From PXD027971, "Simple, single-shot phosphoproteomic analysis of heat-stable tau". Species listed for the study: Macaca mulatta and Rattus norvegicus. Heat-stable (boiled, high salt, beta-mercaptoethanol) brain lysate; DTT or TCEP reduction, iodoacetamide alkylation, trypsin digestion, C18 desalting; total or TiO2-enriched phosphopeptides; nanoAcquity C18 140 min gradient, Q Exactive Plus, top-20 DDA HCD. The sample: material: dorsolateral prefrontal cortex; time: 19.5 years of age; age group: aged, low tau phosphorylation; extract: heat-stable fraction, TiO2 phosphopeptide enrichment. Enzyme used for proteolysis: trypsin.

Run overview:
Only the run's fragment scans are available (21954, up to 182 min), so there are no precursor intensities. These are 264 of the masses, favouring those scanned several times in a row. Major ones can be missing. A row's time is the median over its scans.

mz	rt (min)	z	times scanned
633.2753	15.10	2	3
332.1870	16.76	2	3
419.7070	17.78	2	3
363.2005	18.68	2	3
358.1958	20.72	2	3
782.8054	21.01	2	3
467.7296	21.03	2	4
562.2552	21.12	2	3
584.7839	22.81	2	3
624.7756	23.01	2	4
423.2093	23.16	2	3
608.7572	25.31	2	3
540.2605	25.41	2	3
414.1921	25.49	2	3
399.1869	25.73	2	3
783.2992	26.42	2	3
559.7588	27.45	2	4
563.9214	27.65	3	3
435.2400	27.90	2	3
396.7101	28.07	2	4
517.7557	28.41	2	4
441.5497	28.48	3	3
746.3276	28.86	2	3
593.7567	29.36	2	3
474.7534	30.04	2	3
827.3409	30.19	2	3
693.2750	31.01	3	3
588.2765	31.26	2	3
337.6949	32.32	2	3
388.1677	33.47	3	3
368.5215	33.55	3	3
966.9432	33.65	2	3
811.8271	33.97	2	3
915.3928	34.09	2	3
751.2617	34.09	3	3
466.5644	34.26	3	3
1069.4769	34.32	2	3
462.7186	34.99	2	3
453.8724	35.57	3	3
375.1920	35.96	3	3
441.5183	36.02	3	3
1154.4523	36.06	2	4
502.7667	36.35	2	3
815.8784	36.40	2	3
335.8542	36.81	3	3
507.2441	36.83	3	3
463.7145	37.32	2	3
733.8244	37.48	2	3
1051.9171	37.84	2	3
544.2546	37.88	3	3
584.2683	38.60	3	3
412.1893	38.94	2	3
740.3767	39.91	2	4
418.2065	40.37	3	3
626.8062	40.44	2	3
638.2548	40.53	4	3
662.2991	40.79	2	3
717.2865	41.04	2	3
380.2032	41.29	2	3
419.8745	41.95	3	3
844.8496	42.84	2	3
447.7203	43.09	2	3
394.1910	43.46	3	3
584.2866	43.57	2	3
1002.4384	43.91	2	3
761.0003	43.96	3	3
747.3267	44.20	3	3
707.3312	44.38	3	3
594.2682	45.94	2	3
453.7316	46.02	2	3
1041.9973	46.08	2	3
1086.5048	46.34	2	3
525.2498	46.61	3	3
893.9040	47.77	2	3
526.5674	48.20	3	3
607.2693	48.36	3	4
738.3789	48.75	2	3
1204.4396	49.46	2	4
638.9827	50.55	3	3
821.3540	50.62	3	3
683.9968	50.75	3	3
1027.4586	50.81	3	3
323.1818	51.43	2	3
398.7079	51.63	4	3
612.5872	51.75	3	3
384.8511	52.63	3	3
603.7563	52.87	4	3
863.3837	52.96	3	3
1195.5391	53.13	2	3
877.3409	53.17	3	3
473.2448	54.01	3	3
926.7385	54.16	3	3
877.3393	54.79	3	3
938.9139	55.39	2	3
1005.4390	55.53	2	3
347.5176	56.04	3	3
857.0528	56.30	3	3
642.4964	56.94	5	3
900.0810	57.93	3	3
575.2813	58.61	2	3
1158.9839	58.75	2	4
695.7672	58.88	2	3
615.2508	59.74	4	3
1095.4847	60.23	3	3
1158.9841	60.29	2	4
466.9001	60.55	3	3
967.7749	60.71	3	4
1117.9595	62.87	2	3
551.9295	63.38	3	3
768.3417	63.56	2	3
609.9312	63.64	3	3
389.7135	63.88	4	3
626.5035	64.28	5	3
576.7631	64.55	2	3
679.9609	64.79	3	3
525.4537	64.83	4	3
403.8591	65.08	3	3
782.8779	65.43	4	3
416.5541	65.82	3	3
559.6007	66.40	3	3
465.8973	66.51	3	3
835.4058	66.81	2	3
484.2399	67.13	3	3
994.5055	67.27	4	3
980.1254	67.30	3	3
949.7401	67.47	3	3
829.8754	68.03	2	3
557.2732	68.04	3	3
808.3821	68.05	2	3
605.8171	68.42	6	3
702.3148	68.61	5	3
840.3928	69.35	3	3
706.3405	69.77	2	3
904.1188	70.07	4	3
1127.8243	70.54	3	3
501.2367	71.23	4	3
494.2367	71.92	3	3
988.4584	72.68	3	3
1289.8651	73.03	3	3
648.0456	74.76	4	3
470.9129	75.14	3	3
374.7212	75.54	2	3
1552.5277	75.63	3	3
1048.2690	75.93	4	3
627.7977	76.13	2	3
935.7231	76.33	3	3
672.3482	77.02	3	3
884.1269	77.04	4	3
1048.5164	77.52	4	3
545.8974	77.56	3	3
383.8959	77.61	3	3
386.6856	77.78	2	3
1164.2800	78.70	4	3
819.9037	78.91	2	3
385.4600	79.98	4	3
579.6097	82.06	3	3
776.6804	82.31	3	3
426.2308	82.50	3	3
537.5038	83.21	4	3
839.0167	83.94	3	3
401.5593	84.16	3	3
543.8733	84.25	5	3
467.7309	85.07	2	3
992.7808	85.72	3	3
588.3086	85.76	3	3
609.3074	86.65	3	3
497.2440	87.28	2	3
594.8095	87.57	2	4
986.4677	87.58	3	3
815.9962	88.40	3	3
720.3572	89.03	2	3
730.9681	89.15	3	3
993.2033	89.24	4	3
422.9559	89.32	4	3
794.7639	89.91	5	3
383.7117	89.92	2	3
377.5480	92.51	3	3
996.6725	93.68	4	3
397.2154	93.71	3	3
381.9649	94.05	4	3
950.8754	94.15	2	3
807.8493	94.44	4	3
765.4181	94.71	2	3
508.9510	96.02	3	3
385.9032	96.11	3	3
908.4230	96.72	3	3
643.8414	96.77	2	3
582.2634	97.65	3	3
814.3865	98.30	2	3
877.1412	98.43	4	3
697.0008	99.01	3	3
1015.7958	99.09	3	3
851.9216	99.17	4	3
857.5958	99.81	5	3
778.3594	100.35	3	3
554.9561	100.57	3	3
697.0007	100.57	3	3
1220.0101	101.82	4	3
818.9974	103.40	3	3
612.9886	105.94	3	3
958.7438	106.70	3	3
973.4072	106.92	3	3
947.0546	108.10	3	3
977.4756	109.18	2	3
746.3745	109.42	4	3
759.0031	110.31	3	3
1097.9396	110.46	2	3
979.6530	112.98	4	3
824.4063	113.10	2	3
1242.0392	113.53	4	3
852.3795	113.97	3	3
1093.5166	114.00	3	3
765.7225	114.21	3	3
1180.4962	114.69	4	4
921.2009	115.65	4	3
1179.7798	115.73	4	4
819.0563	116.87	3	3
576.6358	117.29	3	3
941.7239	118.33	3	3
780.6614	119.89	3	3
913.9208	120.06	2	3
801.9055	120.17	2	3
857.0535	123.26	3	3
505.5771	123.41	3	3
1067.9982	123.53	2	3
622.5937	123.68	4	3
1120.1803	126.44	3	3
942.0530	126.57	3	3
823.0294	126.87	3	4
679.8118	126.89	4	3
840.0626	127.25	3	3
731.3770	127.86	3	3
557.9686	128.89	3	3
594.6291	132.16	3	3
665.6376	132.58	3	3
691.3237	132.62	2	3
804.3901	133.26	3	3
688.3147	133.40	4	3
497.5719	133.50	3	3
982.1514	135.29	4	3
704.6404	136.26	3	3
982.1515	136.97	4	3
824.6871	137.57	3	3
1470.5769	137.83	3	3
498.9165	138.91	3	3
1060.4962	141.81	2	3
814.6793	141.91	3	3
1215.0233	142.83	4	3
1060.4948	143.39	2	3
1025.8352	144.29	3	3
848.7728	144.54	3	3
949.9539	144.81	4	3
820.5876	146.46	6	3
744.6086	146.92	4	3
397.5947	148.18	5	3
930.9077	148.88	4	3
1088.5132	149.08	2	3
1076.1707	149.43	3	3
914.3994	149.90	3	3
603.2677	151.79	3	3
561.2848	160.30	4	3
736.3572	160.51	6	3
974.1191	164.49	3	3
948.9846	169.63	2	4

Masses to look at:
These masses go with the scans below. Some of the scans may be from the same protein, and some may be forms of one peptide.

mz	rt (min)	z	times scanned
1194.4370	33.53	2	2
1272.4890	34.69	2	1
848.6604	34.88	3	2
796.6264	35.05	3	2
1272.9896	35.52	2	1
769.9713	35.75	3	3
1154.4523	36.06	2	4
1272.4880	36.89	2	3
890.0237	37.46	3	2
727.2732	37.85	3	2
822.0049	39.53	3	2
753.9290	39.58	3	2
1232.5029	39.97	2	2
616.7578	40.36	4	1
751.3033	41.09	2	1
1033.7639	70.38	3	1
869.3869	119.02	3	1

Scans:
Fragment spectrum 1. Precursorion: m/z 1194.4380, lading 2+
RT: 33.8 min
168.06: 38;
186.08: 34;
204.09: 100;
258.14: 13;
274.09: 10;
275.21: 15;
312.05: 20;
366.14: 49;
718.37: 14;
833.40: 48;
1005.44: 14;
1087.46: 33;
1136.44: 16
Assigned peaks:
  275.21 y2
  718.37 y6
  833.40 y7
  1005.44 y9
  258.14 b3
Ranked matches:
- TGVTSTS[Phospho]DS[Phospho]EEEGDDQEGEKK 0.15
- TGVTS[Phospho]TSDS[Phospho]EEEGDDQEGEKK 0.15
- TGVTS[Phospho]TS[Phospho]DSEEEGDDQEGEKK 0.15
- TGVTST[Phospho]SDS[Phospho]EEEGDDQEGEKK 0.10
- anything else 0.45
The peaks do not settle the modification site.
Protein: PC4 and SFRS1-interacting protein (PSIP1, F6W6Z6), if the peptide is right

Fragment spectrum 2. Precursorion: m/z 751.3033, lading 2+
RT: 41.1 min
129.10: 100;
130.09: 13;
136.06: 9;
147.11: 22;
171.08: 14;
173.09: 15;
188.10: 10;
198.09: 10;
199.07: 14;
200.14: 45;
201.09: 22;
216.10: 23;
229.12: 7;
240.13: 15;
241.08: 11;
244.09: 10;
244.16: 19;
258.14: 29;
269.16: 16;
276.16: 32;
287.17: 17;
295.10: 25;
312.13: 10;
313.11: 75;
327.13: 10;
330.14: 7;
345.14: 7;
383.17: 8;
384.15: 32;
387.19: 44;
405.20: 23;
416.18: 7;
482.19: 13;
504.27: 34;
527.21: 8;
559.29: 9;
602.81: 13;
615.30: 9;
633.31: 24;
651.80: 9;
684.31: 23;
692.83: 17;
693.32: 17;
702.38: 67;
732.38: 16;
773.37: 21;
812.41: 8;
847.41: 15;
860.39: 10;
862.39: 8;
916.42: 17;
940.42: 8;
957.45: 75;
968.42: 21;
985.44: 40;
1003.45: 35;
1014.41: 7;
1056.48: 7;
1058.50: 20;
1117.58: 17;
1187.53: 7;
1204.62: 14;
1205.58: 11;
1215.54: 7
Assigned peaks:
  147.11 y1
  276.16 y2
  405.20 y3
  504.27 y4
  633.31 y5
  732.38 y6
  847.41 y7
  1014.41 y8
  216.10 b2
  129.10 y1-18
  130.09 y1-17
  258.14 y2-18
  387.19 y3-18
  615.30 y5-18
  1003.45 y9-98
  198.09 b2-18
  199.07 b2-17
  312.13 b3-18
  313.11 b3-17
  383.17 b4-18
  384.15 b4-17
  188.10 a2
Ranked matches:
- QSNASS[Phospho]DVEVEEK 0.90
- QSNAS[Phospho]SDVEVEEK 0.05
The peaks do not settle the modification site.
Protein: PC4 and SFRS1-interacting protein (PSIP1, F6W6Z6)

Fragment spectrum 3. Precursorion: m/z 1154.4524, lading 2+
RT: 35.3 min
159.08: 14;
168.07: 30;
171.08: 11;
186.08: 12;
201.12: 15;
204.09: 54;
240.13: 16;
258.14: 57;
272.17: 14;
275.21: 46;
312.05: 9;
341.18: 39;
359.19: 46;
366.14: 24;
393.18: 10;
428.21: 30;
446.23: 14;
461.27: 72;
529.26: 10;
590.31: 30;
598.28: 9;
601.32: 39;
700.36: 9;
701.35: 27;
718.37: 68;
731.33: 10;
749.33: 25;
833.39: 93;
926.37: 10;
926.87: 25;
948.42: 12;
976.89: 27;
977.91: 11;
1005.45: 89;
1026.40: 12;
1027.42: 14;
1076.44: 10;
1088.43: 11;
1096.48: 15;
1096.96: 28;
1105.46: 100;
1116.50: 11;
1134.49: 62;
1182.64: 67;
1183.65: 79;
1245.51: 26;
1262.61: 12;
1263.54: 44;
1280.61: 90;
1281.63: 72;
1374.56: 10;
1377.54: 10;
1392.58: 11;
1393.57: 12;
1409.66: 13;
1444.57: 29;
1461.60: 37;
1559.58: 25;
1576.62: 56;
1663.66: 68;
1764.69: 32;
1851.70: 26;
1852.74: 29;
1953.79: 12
Assigned peaks:
  275.21 y2
  461.27 y4
  590.31 y5
  718.37 y6
  833.39 y7
  948.42 y8
  1005.45 y9
  1134.49 y10
  1263.54 y11
  1392.58 y12
  1559.58 y13
  159.08 b2
  258.14 b3
  359.19 b4
  446.23 b5
  749.33 b8
  700.36 y6-18
  701.35 y6-17
  1116.50 y10-18
  1245.51 y11-18
  1374.56 y12-18
  1461.60 y13-98
  1576.62 y14-98
  1663.66 y15-98
  1764.69 y16-98
  926.37 y17-98^2+
  976.89 y18-98^2+
  240.13 b3-18
  341.18 b4-18
  428.21 b5-18
  529.26 b6-18
  731.33 b8-18
  1076.44 b11-98
  1377.54 b14-98
  1105.46 prec-98^2+
  201.12 int. VT
  1393.57 y12 M+1
Ranked matches:
- TGVTSTSDS[Phospho]EEEGDDQEGEKK 0.99
Protein: PC4 and SFRS1-interacting protein (PSIP1, F6W6Z6)

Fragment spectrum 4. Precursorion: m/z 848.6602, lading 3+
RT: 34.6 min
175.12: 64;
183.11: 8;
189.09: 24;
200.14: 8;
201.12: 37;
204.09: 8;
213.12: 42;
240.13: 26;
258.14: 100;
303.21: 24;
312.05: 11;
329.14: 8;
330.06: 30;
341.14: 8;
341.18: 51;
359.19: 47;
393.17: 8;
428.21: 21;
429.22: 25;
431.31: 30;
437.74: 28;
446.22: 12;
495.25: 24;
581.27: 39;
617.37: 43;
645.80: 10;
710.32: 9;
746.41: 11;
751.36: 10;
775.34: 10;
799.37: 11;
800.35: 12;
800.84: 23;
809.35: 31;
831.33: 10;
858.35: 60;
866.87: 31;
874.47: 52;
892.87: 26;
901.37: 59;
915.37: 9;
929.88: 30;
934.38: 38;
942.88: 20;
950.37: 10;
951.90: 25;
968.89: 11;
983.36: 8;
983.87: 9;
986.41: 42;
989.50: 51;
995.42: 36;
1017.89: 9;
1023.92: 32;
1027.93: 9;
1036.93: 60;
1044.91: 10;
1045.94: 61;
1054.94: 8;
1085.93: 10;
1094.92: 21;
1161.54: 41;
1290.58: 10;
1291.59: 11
Relative to scan 3, this peptide measures about 236.07 Da heavier. Recurring here: that scan's b3, b4 and b5.
Assigned peaks:
  175.12 y1
  303.21 y2
  431.31 y3
  617.37 y5
  746.41 y6
  874.47 y7
  437.74 y7^2+
  989.50 y8
  495.25 y8^2+
  1161.54 y10
  581.27 y10^2+
  1290.58 y11
  645.80 y11^2+
  710.32 y12^2+
  858.35 y14^2+
  258.14 b3
  359.19 b4
  446.22 b5
  429.22 y7-17^2+
  809.35 y14-98^2+
  866.87 y15-98^2+
  950.37 y16-98^2+
  1094.92 y19-98^2+
  240.13 b3-18
  341.18 b4-18
  428.21 b5-18
  183.11 int. VT-18
  189.09 int. TS
  201.12 int. VT
  1291.59 y11 M+1
Ranked matches:
- TGVTSTS[Phospho]DS[Phospho]EEEGDDQEGEKKR 0.80
- TGVTST[Phospho]SDS[Phospho]EEEGDDQEGEKKR 0.10
The peaks do not settle the modification site.
Protein: PC4 and SFRS1-interacting protein (PSIP1, F6W6Z6)

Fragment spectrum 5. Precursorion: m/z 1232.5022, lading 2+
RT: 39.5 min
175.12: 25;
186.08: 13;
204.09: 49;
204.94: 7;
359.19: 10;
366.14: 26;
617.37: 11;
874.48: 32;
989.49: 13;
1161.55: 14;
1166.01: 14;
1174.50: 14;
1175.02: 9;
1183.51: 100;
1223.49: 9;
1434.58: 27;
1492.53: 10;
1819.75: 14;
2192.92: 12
Assigned peaks:
  175.12 y1
  617.37 y5
  874.48 y7
  989.49 y8
  1161.55 y10
  359.19 b4
  1819.75 y16-98
  1183.51 prec-98^2+
  1223.49 prec-18^2+
Ranked matches:
- TGVTSTS[Phospho]DSEEEGDDQEGEKKR 0.40
- TGVTSTSDS[Phospho]EEEGDDQEGEKKR 0.35
- TGVTS[Phospho]TSDSEEEGDDQEGEKKR 0.10
- TGVTST[Phospho]SDSEEEGDDQEGEKKR 0.05
The peaks do not settle the modification site.
Protein: PC4 and SFRS1-interacting protein (PSIP1, F6W6Z6)

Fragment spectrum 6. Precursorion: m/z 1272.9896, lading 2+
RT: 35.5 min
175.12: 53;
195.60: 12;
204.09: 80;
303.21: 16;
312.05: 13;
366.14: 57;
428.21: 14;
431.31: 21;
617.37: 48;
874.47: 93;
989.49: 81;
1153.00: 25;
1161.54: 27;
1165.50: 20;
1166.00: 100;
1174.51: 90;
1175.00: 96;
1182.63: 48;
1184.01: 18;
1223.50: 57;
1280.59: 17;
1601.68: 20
Assigned peaks:
  175.12 y1
  303.21 y2
  431.31 y3
  617.37 y5
  874.47 y7
  989.49 y8
  1161.54 y10
  428.21 b5-98
  1223.50 prec-98^2+
Ranked matches:
- TGVTS[Phospho]TS[Phospho]DSEEEGDDQEGEKKR selected as M+1 0.20
- TGVTS[Phospho]TSDS[Phospho]EEEGDDQEGEKKR selected as M+1 0.15
- TGVTSTS[Phospho]DS[Phospho]EEEGDDQEGEKKR selected as M+1 0.10
- TGVT[Phospho]STS[Phospho]DSEEEGDDQEGEKKR selected as M+1 0.10
- anything else 0.45
The peaks do not settle the modification site.
Protein: PC4 and SFRS1-interacting protein (PSIP1, F6W6Z6), if the peptide is right

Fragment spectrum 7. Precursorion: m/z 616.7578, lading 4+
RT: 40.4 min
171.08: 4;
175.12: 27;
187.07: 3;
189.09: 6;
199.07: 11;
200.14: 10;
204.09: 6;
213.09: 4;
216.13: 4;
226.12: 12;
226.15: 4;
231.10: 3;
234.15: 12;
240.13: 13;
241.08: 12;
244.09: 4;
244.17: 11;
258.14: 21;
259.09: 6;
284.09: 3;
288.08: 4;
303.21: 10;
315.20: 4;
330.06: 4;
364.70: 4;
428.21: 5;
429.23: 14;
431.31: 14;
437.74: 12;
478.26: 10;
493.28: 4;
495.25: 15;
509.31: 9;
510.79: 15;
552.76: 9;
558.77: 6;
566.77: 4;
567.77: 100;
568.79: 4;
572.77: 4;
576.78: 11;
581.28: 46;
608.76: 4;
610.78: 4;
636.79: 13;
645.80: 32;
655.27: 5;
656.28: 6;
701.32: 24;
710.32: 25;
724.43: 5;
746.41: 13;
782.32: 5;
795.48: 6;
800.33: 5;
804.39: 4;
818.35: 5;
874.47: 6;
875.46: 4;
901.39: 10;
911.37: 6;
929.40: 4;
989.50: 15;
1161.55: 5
Assigned peaks:
  175.12 y1
  303.21 y2
  431.31 y3
  746.41 y6
  874.47 y7
  437.74 y7^2+
  989.50 y8
  495.25 y8^2+
  1161.55 y10
  581.28 y10^2+
  645.80 y11^2+
  710.32 y12^2+
  818.35 y14^2+
  258.14 b3
  364.70 y6-18^2+
  429.23 y7-17^2+
  572.77 y10-17^2+
  636.79 y11-18^2+
  701.32 y12-18^2+
  240.13 b3-18
  428.21 b5-98
  171.08 int. TS-18
  187.07 int. EG
  189.09 int. TS
  231.10 int. EE-28
  241.08 int. EE-18
  244.09 int. DQ
  259.09 int. EE
  288.08 int. GDD
Ranked matches:
- TGVTS[Phospho]TSDSEEEGDDQEGEKKR 0.30
- TGVTSTS[Phospho]DSEEEGDDQEGEKKR 0.25
- TGVTST[Phospho]SDSEEEGDDQEGEKKR 0.15
- TGVT[Phospho]STSDSEEEGDDQEGEKKR 0.10
- anything else 0.20
The peaks do not settle the modification site.
Protein: PC4 and SFRS1-interacting protein (PSIP1, F6W6Z6)

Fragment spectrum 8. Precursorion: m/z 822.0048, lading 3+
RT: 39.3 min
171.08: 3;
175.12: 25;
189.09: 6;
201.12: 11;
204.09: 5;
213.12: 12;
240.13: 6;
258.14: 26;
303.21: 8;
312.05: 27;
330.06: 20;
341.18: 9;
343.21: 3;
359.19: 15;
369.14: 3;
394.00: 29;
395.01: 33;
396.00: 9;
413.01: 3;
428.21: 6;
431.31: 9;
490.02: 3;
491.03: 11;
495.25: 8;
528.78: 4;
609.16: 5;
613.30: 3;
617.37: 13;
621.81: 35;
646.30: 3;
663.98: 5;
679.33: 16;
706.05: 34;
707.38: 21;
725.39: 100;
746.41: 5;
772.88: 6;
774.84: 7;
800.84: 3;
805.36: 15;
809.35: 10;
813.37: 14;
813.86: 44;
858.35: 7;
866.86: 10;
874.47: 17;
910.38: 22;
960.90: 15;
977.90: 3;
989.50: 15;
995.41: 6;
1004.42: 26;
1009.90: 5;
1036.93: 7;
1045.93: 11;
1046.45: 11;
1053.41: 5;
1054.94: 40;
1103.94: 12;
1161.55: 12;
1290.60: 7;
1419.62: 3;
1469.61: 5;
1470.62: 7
Compared with scan 3, the neutral mass is about 156.10 Da heavier. The peaks in common include that scan's b3 and b4. Shifted by that mass: scan 3's y2 to 431.31 (y3 here), y4 to 617.37 (y5 here), y5 to 746.41 (y6 here), y6 to 874.47 (y7 here), y7 to 989.50 (y8 here).
Assigned peaks:
  175.12 y1
  303.21 y2
  431.31 y3
  617.37 y5
  746.41 y6
  874.47 y7
  989.50 y8
  495.25 y8^2+
  1161.55 y10
  1290.60 y11
  1419.62 y12
  774.84 y13^2+
  858.35 y14^2+
  1009.90 y17^2+
  1053.41 y18^2+
  1103.94 y19^2+
  258.14 b3
  359.19 b4
  809.35 y14-98^2+
  866.86 y15-98^2+
  910.38 y16-98^2+
  960.90 y17-98^2+
  1004.42 y18-98^2+
  1054.94 y19-98^2+
  240.13 b3-18
  341.18 b4-18
  428.21 b5-18
Ranked matches:
- TGVTSTSDS[Phospho]EEEGDDQEGEKKR 0.99
Protein: PC4 and SFRS1-interacting protein (PSIP1, F6W6Z6)

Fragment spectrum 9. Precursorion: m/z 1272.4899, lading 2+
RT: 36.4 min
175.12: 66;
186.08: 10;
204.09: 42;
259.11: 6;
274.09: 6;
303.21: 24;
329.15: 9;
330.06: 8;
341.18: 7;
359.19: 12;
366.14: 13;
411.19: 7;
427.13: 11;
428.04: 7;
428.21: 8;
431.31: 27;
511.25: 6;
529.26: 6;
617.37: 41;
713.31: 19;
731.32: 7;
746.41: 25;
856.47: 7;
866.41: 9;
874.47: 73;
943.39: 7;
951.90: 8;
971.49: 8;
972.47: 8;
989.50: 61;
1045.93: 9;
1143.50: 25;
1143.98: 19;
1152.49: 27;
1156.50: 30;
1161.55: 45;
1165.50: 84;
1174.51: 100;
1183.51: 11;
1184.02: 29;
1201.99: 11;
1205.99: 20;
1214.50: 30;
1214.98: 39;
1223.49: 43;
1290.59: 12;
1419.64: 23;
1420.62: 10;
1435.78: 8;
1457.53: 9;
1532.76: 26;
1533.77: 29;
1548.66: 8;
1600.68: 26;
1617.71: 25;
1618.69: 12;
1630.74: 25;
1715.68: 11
Assigned peaks:
  175.12 y1
  303.21 y2
  431.31 y3
  617.37 y5
  746.41 y6
  874.47 y7
  989.50 y8
  1161.55 y10
  1290.59 y11
  1419.64 y12
  1715.68 y14
  359.19 b4
  856.47 y7-18
  971.49 y8-18
  972.47 y8-17
  1617.71 y14-98
  341.18 b4-18
  428.21 b5-98
  529.26 b6-98
  731.32 b8-98
  1223.49 prec-98^2+
Ranked matches:
- TGVTS[Phospho]TSDS[Phospho]EEEGDDQEGEKKR 0.40
- TGVTSTS[Phospho]DS[Phospho]EEEGDDQEGEKKR 0.25
- TGVTST[Phospho]SDS[Phospho]EEEGDDQEGEKKR 0.25
The peaks do not settle the modification site.
Protein: PC4 and SFRS1-interacting protein (PSIP1, F6W6Z6)

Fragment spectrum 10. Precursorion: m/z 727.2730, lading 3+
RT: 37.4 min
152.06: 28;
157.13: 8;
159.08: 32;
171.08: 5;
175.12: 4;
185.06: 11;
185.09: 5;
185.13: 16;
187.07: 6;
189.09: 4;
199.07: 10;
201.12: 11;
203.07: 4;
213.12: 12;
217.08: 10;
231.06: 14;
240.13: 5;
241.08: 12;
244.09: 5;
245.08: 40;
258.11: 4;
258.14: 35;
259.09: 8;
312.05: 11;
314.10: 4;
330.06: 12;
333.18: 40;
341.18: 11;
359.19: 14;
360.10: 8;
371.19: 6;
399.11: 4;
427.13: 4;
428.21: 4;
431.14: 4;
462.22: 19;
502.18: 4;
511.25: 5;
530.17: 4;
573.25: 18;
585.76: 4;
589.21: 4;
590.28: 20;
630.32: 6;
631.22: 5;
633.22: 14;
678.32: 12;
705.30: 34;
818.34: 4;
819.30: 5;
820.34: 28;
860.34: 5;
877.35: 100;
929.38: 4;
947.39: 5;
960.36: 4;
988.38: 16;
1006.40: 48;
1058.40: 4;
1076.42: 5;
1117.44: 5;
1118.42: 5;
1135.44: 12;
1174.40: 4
Assigned peaks:
  333.18 y3
  462.22 y4
  590.28 y5
  705.30 y6
  820.34 y7
  877.35 y8
  1006.40 y9
  1135.44 y10
  159.08 b2
  258.14 b3
  359.19 b4
  1174.40 b11
  573.25 y5-17
  988.38 y9-18
  1117.44 y10-18
  1118.42 y10-17
  240.13 b3-18
  341.18 b4-18
  428.21 b5-18
  947.39 b10-98
  171.08 int. TS-18
  185.06 int. DS-18
  187.07 int. EG
  189.09 int. TS
  199.07 int. SE-18
  201.12 int. VT
  203.07 int. DS
  217.08 int. SE
  231.06 int. DD
  241.08 int. EE-18
  244.09 int. DQ
  258.11 int. QE
  259.09 int. EE
  431.14 int. EEGD
Ranked matches:
- TGVTSTS[Phospho]DSEEEGDDQEGEK 0.45
- TGVTSTSDS[Phospho]EEEGDDQEGEK 0.25
- TGVTS[Phospho]TSDSEEEGDDQEGEK 0.15
- TGVTST[Phospho]SDSEEEGDDQEGEK 0.15
The peaks do not settle the modification site.
Protein: PC4 and SFRS1-interacting protein (PSIP1, F6W6Z6)

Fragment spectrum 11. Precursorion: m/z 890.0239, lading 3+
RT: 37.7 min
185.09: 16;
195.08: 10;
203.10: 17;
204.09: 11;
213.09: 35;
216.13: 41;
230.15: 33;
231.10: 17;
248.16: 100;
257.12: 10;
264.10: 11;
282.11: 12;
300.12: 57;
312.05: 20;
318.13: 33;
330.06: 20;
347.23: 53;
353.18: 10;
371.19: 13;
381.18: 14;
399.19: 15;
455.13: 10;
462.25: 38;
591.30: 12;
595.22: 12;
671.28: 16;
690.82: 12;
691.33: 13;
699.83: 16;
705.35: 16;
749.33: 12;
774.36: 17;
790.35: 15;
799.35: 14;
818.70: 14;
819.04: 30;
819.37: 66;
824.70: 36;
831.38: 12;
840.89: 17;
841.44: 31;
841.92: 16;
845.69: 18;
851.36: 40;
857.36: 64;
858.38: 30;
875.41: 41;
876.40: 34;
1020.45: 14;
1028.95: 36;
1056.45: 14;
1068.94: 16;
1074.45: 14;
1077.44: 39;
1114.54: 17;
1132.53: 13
Assigned peaks:
  248.16 y2
  347.23 y3
  462.25 y4
  591.30 y5
  705.35 y6
  353.18 y6^2+
  231.10 b2
  318.13 b3
  876.40 b8
  230.15 y2-18
  774.36 y7-98
  875.41 y8-98
  1132.53 y10-98
  671.28 y11-18^2+
  699.83 y12-98^2+
  1077.44 y18-98^2+
  213.09 b2-18
  300.12 b3-18
  399.19 b4-18
  858.38 b8-18
  1074.45 b10-98
  799.35 b14-98^2+
  203.10 a2
  857.36 prec-98^3+
  216.13 int. SK
Ranked matches:
- ETSVSKEDT[Phospho]DHEEKTS[Phospho]NEDVTK 0.80
- ETSVSKEDT[Phospho]DHEEKT[Phospho]SNEDVTK 0.10
- ETSVS[Phospho]KEDTDHEEKTS[Phospho]NEDVTK 0.10
The peaks do not settle the modification site.
Protein: PC4 and SFRS1-interacting protein (PSIP1, F6W6Z6)

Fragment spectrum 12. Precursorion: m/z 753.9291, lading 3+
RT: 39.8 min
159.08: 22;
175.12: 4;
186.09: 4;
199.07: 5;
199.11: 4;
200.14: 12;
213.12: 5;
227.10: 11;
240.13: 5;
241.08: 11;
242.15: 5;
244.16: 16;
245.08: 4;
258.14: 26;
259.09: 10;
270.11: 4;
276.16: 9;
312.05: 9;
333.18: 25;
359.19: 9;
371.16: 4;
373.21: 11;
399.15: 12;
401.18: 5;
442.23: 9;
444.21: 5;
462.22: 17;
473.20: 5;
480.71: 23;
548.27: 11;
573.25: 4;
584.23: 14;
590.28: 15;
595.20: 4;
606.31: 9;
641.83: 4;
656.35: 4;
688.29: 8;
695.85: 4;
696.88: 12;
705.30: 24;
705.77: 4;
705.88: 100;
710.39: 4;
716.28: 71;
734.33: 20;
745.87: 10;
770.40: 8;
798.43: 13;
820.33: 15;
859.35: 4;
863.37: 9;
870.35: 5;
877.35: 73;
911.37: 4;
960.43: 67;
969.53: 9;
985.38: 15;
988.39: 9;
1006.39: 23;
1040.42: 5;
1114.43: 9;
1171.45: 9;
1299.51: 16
Assigned peaks:
  276.16 y2
  333.18 y3
  462.22 y4
  590.28 y5
  705.30 y6
  820.33 y7
  877.35 y8
  1006.39 y9
  159.08 b2
  258.14 b3
  359.19 b4
  444.21 y4-18
  573.25 y5-17
  859.35 y8-18
  988.39 y9-18
  240.13 b3-18
Ranked matches:
- TGVTSTS[Phospho]DS[Phospho]EEEGDDQEGEK 0.25
- TGVTS[Phospho]TSDS[Phospho]EEEGDDQEGEK 0.20
- TGVTST[Phospho]SDS[Phospho]EEEGDDQEGEK 0.15
- TGVTS[Phospho]TS[Phospho]DSEEEGDDQEGEK 0.15
- anything else 0.25
The peaks do not settle the modification site.
Protein: PC4 and SFRS1-interacting protein (PSIP1, F6W6Z6), if the peptide is right

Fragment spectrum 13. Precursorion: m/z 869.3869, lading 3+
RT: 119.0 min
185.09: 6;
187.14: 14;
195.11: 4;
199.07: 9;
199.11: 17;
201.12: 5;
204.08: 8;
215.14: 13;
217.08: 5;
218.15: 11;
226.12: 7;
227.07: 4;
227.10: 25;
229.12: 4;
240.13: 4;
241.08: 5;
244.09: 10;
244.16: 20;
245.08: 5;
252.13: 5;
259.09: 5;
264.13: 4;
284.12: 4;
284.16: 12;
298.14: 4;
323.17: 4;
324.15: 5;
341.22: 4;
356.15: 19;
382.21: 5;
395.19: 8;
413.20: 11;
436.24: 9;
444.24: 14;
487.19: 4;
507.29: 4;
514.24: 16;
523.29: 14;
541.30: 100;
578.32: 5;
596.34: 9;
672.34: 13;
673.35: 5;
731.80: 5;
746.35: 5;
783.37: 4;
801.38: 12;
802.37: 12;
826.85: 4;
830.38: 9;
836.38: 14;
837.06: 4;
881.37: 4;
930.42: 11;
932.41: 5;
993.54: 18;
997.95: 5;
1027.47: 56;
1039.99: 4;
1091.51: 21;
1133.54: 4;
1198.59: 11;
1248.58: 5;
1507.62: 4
Assigned peaks:
  218.15 y2
  444.24 y4
  541.30 y5
  672.34 y6
  801.38 y7
  930.42 y8
  1027.47 y9
  514.24 y9^2+
  215.14 b2
  201.12 y2-17
  523.29 y5-18
  783.37 y7-18
  284.16 b3-18
  596.34 b7-18
  187.14 a2
  195.11 int. PP
  199.07 int. SE-18
  199.11 int. EP-28
  217.08 int. SE
  227.07 int. ED-18
  227.10 int. EP
  241.08 int. EE-18
  244.09 int. NE
  245.08 int. ED
  259.09 int. EE
  298.14 int. PEA
  324.15 int. PPE
  356.15 int. EPE
  395.19 int. PPEA
  487.19 int. PEEM
Ranked matches:
- TLSVAAAFNEDEDSEPEEMPPEAK 0.90
Protein: PEST proteolytic signal-containing nuclear protein (PCNP, F6R4G2)

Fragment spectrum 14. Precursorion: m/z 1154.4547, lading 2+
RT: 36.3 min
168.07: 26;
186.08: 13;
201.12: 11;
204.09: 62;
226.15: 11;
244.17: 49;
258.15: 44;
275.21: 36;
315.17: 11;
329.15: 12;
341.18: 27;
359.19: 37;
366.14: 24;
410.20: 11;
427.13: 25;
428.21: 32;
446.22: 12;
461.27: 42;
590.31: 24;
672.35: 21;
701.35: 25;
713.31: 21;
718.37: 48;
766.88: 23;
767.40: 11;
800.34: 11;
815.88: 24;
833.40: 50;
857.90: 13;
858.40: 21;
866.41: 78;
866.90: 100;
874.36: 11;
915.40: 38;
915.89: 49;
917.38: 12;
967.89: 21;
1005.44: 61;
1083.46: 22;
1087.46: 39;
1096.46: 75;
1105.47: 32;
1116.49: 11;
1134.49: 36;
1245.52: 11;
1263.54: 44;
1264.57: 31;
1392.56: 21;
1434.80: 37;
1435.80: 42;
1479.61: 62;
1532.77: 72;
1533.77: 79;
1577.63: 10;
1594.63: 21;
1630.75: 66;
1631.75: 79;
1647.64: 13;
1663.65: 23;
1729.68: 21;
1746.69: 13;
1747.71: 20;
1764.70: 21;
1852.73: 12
Same precursor as scan 3. A modification may sit on another residue here, which would move the fragments between the two sites. Recurring here: that scan's y2, y4, y5, y6, y7, y9, y10 and y11.
Assigned peaks:
  275.21 y2
  461.27 y4
  590.31 y5
  718.37 y6
  833.40 y7
  1005.44 y9
  1134.49 y10
  1263.54 y11
  1479.61 y13
  1594.63 y14
  258.15 b3
  359.19 b4
  446.22 b5
  701.35 y6-17
  1116.49 y10-18
  1245.52 y11-18
  1577.63 y14-17
  1663.65 y15-98
  1764.70 y16-98
  341.18 b4-18
  428.21 b5-18
  1105.47 prec-98^2+
  315.17 int. GEK
Ranked matches:
- TGVTSTS[Phospho]DSEEEGDDQEGEKK 0.85
- TGVTST[Phospho]SDSEEEGDDQEGEKK 0.10
The peaks do not settle the modification site.
Protein: PC4 and SFRS1-interacting protein (PSIP1, F6W6Z6)

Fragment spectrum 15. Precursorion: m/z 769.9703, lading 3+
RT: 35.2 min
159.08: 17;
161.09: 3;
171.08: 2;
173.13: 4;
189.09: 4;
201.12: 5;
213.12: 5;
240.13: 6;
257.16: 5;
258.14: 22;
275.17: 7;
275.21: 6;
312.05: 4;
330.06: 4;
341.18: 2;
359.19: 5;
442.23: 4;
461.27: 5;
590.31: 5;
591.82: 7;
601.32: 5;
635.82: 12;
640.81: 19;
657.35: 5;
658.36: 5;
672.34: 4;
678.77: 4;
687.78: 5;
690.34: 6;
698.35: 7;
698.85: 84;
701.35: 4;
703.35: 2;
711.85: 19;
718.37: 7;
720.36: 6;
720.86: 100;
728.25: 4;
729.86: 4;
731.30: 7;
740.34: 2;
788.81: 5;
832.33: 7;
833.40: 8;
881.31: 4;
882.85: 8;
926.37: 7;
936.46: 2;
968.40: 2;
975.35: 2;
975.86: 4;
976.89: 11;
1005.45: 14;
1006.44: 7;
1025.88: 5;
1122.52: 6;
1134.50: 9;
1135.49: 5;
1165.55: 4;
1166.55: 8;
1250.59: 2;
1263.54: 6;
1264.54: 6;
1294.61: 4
Same neutral mass as scan 3, in a different charge state and at about the same time. Shared peaks include that scan's y2, y4, y5, y6, y7, y9, y10 and y11.
Assigned peaks:
  275.21 y2
  461.27 y4
  590.31 y5
  718.37 y6
  833.40 y7
  1005.45 y9
  1134.50 y10
  1263.54 y11
  881.31 y15^2+
  975.35 y17^2+
  1025.88 y18^2+
  159.08 b2
  258.14 b3
  359.19 b4
  701.35 y6-17
  687.78 y12-18^2+
  731.30 y13-98^2+
  788.81 y14-98^2+
  832.33 y15-98^2+
  882.85 y16-98^2+
  926.37 y17-98^2+
  976.89 y18-98^2+
  240.13 b3-18
  341.18 b4-18
  1264.54 y11 M+1
Ranked matches:
- TGVTSTSDS[Phospho]EEEGDDQEGEKK 0.95
Protein: PC4 and SFRS1-interacting protein (PSIP1, F6W6Z6)

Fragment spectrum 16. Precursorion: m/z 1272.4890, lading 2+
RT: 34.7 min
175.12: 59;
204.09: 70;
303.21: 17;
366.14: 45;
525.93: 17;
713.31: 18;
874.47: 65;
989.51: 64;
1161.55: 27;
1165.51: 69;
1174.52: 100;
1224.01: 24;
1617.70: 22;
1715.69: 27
Assigned peaks:
  175.12 y1
  303.21 y2
  874.47 y7
  989.51 y8
  1161.55 y10
  1715.69 y14
  1617.70 y14-98
Ranked matches:
- TGVTS[Phospho]TSDS[Phospho]EEEGDDQEGEKKR 0.25
- TGVT[Phospho]STSDS[Phospho]EEEGDDQEGEKKR 0.15
- TGVTST[Phospho]SDS[Phospho]EEEGDDQEGEKKR 0.15
- TGVTSTS[Phospho]DS[Phospho]EEEGDDQEGEKKR 0.15
- anything else 0.30
The peaks do not settle the modification site.
Protein: PC4 and SFRS1-interacting protein (PSIP1, F6W6Z6), if the peptide is right

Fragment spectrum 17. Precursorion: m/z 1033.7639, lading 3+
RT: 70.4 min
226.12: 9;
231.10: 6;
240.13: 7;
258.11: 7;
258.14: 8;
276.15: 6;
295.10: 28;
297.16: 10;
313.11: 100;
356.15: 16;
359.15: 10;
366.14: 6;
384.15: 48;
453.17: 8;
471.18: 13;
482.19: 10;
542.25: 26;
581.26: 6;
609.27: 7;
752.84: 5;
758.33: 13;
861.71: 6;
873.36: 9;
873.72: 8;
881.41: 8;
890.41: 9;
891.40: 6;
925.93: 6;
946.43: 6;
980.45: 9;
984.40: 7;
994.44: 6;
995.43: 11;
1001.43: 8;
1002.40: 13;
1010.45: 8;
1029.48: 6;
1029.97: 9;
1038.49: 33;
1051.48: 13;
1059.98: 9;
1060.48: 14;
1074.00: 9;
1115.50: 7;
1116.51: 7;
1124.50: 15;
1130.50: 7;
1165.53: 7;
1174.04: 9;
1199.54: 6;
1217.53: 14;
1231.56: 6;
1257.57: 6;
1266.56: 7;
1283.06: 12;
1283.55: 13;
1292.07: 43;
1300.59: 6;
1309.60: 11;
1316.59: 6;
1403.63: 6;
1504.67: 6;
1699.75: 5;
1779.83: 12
Assigned peaks:
  276.15 y2
  542.25 y4
  758.33 y6
  873.36 y7
  1002.40 y8
  1130.50 y9
  1217.53 y10
  609.27 y10^2+
  1316.59 y11
  1403.63 y12
  1504.67 y13
  752.84 y13^2+
  881.41 y15^2+
  1010.45 y17^2+
  1059.98 y18^2+
  1124.50 y19^2+
  1174.04 y20^2+
  1231.56 y21^2+
  313.11 b3
  384.15 b4
  471.18 b5
  258.14 y2-18
  984.40 y8-18
  1001.43 y17-18^2+
  1051.48 y18-17^2+
  1115.50 y19-18^2+
  1165.53 y20-17^2+
  295.10 b3-18
  366.14 b4-18
  453.17 b5-18
  356.15 a4
  231.10 int. ET
  1060.48 y18^2+ M+1
Ranked matches:
- [Gln->pyro-Glu]-QSNASS[Phospho]DVEVEEKETSVSKEDTDHEEK 0.90
- [Gln->pyro-Glu]-QSNAS[Phospho]SDVEVEEKETSVSKEDTDHEEK 0.05
The peaks do not settle the modification site.
Protein: PC4 and SFRS1-interacting protein (PSIP1, F6W6Z6)

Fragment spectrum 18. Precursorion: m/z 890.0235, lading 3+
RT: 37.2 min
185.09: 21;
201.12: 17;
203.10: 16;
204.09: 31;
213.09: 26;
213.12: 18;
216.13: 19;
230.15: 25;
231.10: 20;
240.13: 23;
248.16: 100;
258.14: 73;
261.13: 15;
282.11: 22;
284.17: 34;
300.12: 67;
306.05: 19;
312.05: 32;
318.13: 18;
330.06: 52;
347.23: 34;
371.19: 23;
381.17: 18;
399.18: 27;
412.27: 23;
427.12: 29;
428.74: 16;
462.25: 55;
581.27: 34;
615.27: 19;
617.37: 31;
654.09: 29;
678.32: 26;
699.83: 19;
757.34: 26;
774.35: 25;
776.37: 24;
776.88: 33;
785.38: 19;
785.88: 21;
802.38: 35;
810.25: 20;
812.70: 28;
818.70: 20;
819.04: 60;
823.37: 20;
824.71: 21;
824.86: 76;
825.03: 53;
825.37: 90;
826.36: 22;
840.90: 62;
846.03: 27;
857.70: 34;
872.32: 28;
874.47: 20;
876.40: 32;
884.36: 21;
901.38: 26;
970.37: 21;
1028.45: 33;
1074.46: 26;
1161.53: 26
Assigned peaks:
  248.16 y2
  347.23 y3
  462.25 y4
  872.32 y7
  231.10 b2
  318.13 b3
  876.40 b8
  230.15 y2-18
  774.35 y7-98
  699.83 y12-98^2+
  757.34 y13-98^2+
  213.09 b2-18
  300.12 b3-18
  399.18 b4-18
  1074.46 b10-98
  203.10 a2
  884.36 prec-17^3+
Ranked matches:
- ETSVSKEDT[Phospho]DHEEKTS[Phospho]NEDVTK 0.30
- ETSVS[Phospho]KEDTDHEEKTS[Phospho]NEDVTK 0.25
- ETSVSKEDT[Phospho]DHEEKT[Phospho]SNEDVTK 0.10
- ETSVSKEDTDHEEKT[Phospho]S[Phospho]NEDVTK 0.10
- anything else 0.25
The peaks do not settle the modification site.
Protein: PC4 and SFRS1-interacting protein (PSIP1, F6W6Z6), if the peptide is right

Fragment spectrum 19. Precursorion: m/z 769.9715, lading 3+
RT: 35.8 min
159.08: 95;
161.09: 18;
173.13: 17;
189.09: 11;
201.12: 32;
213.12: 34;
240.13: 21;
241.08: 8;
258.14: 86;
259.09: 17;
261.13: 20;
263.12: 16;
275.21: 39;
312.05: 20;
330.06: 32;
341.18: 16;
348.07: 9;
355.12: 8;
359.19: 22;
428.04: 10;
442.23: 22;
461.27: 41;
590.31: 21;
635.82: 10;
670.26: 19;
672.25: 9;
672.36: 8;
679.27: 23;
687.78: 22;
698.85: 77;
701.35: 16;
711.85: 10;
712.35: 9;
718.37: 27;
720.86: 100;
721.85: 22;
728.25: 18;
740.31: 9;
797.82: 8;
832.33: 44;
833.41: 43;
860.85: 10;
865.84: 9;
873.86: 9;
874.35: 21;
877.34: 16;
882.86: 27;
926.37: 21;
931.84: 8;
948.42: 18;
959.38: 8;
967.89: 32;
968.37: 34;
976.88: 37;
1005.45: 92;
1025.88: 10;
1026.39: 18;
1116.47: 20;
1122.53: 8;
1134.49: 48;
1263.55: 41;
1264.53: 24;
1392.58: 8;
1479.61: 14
The same neutral mass as scan 14, at another charge. The peaks in common include that scan's y4, y5, y6, y7, y9, y10, y11 and y13.
Assigned peaks:
  275.21 y2
  461.27 y4
  590.31 y5
  718.37 y6
  833.41 y7
  948.42 y8
  1005.45 y9
  1134.49 y10
  1263.55 y11
  1392.58 y12
  1479.61 y13
  740.31 y13^2+
  797.82 y14^2+
  931.84 y16^2+
  1025.88 y18^2+
  159.08 b2
  258.14 b3
  359.19 b4
  701.35 y6-17
  1116.47 y10-18
  687.78 y12-18^2+
  832.33 y15-98^2+
  882.86 y16-98^2+
  926.37 y17-98^2+
  976.88 y18-98^2+
  240.13 b3-18
  341.18 b4-18
  161.09 int. TS-28
  173.13 int. VT-28
  189.09 int. TS
  201.12 int. VT
  241.08 int. EE-18
  259.09 int. EE
Ranked matches:
- TGVTSTS[Phospho]DSEEEGDDQEGEKK 0.90
- TGVTST[Phospho]SDSEEEGDDQEGEKK 0.10
The peaks do not settle the modification site.
Protein: PC4 and SFRS1-interacting protein (PSIP1, F6W6Z6)

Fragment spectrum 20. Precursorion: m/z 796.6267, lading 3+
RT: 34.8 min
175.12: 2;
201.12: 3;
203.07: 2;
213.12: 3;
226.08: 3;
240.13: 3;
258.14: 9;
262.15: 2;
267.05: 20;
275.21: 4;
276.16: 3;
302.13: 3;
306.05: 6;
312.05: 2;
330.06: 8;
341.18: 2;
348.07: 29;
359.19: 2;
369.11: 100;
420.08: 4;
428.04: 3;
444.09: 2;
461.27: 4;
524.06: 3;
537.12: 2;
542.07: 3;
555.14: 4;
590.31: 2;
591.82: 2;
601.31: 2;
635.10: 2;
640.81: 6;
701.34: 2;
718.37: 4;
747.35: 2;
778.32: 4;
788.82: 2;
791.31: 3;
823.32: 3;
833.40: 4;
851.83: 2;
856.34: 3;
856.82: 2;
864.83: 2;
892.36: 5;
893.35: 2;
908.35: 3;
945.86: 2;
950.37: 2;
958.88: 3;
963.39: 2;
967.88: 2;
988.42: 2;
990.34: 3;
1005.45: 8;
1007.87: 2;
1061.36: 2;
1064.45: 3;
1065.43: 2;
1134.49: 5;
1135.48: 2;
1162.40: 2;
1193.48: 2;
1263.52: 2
Assigned peaks:
  275.21 y2
  461.27 y4
  590.31 y5
  718.37 y6
  833.40 y7
  1005.45 y9
  1134.49 y10
  258.14 b3
  359.19 b4
  701.34 y6-17
  988.42 y9-17
  788.82 y14-98^2+
  240.13 b3-18
  341.18 b4-18
Ranked matches:
- TGVTS[Phospho]TSDS[Phospho]EEEGDDQEGEKK 0.35
- TGVTSTS[Phospho]DS[Phospho]EEEGDDQEGEKK 0.25
- TGVTST[Phospho]SDS[Phospho]EEEGDDQEGEKK 0.15
- TGVTS[Phospho]TS[Phospho]DSEEEGDDQEGEKK 0.05
- anything else 0.20
The peaks do not settle the modification site.
Protein: PC4 and SFRS1-interacting protein (PSIP1, F6W6Z6)

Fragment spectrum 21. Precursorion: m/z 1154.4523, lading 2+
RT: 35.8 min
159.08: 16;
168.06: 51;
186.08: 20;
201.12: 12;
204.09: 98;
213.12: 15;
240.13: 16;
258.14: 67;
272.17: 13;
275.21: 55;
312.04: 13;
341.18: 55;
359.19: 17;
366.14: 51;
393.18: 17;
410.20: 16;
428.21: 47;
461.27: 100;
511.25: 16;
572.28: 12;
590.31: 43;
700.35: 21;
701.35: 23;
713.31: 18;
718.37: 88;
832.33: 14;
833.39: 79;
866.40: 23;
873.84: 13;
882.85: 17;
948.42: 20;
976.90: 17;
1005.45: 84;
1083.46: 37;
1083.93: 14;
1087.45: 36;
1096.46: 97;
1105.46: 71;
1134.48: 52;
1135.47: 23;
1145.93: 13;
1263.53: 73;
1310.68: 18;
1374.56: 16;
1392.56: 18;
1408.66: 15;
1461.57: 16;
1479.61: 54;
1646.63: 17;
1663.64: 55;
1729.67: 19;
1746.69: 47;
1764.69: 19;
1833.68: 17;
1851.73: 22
Same precursor as scan 3. A modification may sit on another residue here, which would move the fragments between the two sites. Recurring here: that scan's y5, y6, y7, y8, y9, y10, y11 and y12.
Assigned peaks:
  275.21 y2
  461.27 y4
  590.31 y5
  718.37 y6
  833.39 y7
  948.42 y8
  1005.45 y9
  1134.48 y10
  1263.53 y11
  1392.56 y12
  1479.61 y13
  159.08 b2
  258.14 b3
  359.19 b4
  700.35 y6-18
  701.35 y6-17
  1374.56 y12-18
  1461.57 y13-18
  1663.64 y15-98
  832.33 y15-98^2+
  1764.69 y16-98
  882.85 y16-98^2+
  1851.73 y17-98
  976.90 y18-98^2+
  240.13 b3-18
  341.18 b4-18
  428.21 b5-18
  1105.46 prec-98^2+
  1145.93 prec-17^2+
  201.12 int. VT
Ranked matches:
- TGVTSTS[Phospho]DSEEEGDDQEGEKK 0.80
- TGVTSTSDS[Phospho]EEEGDDQEGEKK 0.15
The peaks do not settle the modification site.
Protein: PC4 and SFRS1-interacting protein (PSIP1, F6W6Z6)

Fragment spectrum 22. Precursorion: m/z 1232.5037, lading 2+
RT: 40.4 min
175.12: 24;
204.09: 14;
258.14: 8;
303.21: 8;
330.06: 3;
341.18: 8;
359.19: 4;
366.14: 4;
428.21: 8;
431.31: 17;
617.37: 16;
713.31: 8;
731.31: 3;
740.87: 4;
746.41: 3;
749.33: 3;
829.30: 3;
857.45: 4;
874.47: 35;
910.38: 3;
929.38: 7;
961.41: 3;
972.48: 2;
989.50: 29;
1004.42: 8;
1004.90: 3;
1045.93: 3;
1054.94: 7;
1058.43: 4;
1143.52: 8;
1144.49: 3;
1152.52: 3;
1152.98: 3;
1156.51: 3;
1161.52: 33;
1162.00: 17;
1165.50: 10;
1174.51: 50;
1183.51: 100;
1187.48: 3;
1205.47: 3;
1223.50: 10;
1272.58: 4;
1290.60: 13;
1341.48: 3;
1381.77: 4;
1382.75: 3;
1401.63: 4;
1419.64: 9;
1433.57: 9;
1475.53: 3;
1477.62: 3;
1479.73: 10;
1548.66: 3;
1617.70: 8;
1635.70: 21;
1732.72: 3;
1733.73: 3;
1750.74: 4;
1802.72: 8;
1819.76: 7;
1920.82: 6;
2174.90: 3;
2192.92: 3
Same neutral mass as scan 8, in a different charge state. A modification may sit on another residue here, which would move the fragments between the two sites. The peaks in common include scan 8's y2, y3, y5, y6, y7, y8, y11 and y12.
Assigned peaks:
  175.12 y1
  303.21 y2
  431.31 y3
  617.37 y5
  746.41 y6
  874.47 y7
  989.50 y8
  1290.60 y11
  1419.64 y12
  1548.66 y13
  1635.70 y14
  1750.74 y15
  258.14 b3
  359.19 b4
  829.30 b8
  1475.53 b14
  857.45 y7-17
  972.48 y8-17
  1143.52 y10-18
  1272.58 y11-18
  1401.63 y12-18
  1617.70 y14-18
  1732.72 y15-18
  1733.73 y15-17
  1819.76 y16-98
  910.38 y16-98^2+
  1920.82 y17-98
  1004.42 y18-98^2+
  1054.94 y19-98^2+
  341.18 b4-18
  428.21 b5-18
  731.31 b8-98
  1205.47 b12-98
  1183.51 prec-98^2+
  1223.50 prec-18^2+
Ranked matches:
- TGVTSTS[Phospho]DSEEEGDDQEGEKKR 0.95
Protein: PC4 and SFRS1-interacting protein (PSIP1, F6W6Z6)

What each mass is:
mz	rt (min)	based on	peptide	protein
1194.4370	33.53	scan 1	TGVTSTS[Phospho]DS[Phospho]EEEGDDQEGEKK (only a guess)	PSIP1, if the peptide is right
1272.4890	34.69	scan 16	TGVTS[Phospho]TSDS[Phospho]EEEGDDQEGEKKR (only a guess)	PSIP1, if the peptide is right
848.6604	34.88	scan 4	TGVTSTS[Phospho]DS[Phospho]EEEGDDQEGEKKR (site uncertain)	PSIP1
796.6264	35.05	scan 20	TGVTS[Phospho]TSDS[Phospho]EEEGDDQEGEKK (site uncertain)	PSIP1
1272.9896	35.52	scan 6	TGVTS[Phospho]TS[Phospho]DSEEEGDDQEGEKKR selected as M+1 (only a guess)	PSIP1, if the peptide is right
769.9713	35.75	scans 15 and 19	TGVTSTSDS[Phospho]EEEGDDQEGEKK	PSIP1
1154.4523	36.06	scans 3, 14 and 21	TGVTSTSDS[Phospho]EEEGDDQEGEKK	PSIP1
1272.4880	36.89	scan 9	TGVTS[Phospho]TSDS[Phospho]EEEGDDQEGEKKR (site uncertain)	PSIP1
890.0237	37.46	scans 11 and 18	ETSVSKEDT[Phospho]DHEEKTS[Phospho]NEDVTK (site uncertain)	PSIP1
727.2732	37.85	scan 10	TGVTSTS[Phospho]DSEEEGDDQEGEK (site uncertain)	PSIP1
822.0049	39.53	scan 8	TGVTSTSDS[Phospho]EEEGDDQEGEKKR	PSIP1
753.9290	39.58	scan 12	TGVTSTS[Phospho]DS[Phospho]EEEGDDQEGEK (only a guess)	PSIP1, if the peptide is right
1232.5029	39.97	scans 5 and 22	TGVTSTS[Phospho]DSEEEGDDQEGEKKR	PSIP1
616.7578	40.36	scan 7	TGVTS[Phospho]TSDSEEEGDDQEGEKKR (site uncertain)	PSIP1
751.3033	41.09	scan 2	QSNASS[Phospho]DVEVEEK (site uncertain)	PSIP1
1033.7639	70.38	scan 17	[Gln->pyro-Glu]-QSNASS[Phospho]DVEVEEKETSVSKEDTDHEEK (site uncertain)	PSIP1
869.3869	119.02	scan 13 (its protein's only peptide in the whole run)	TLSVAAAFNEDEDSEPEEMPPEAK	PCNP (rests on one peptide)

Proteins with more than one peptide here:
- Scans 2, 3, 4, 5, 7, 8, 9, 10, 11, 14, 15, 17, 19, 20, 21 and 22: 6 peptides of PC4 and SFRS1-interacting protein (PSIP1, F6W6Z6). These scans cover residues 101-135 and 267-288 of its 533 residues. Scans 1, 6, 12, 16 and 18 may belong here too.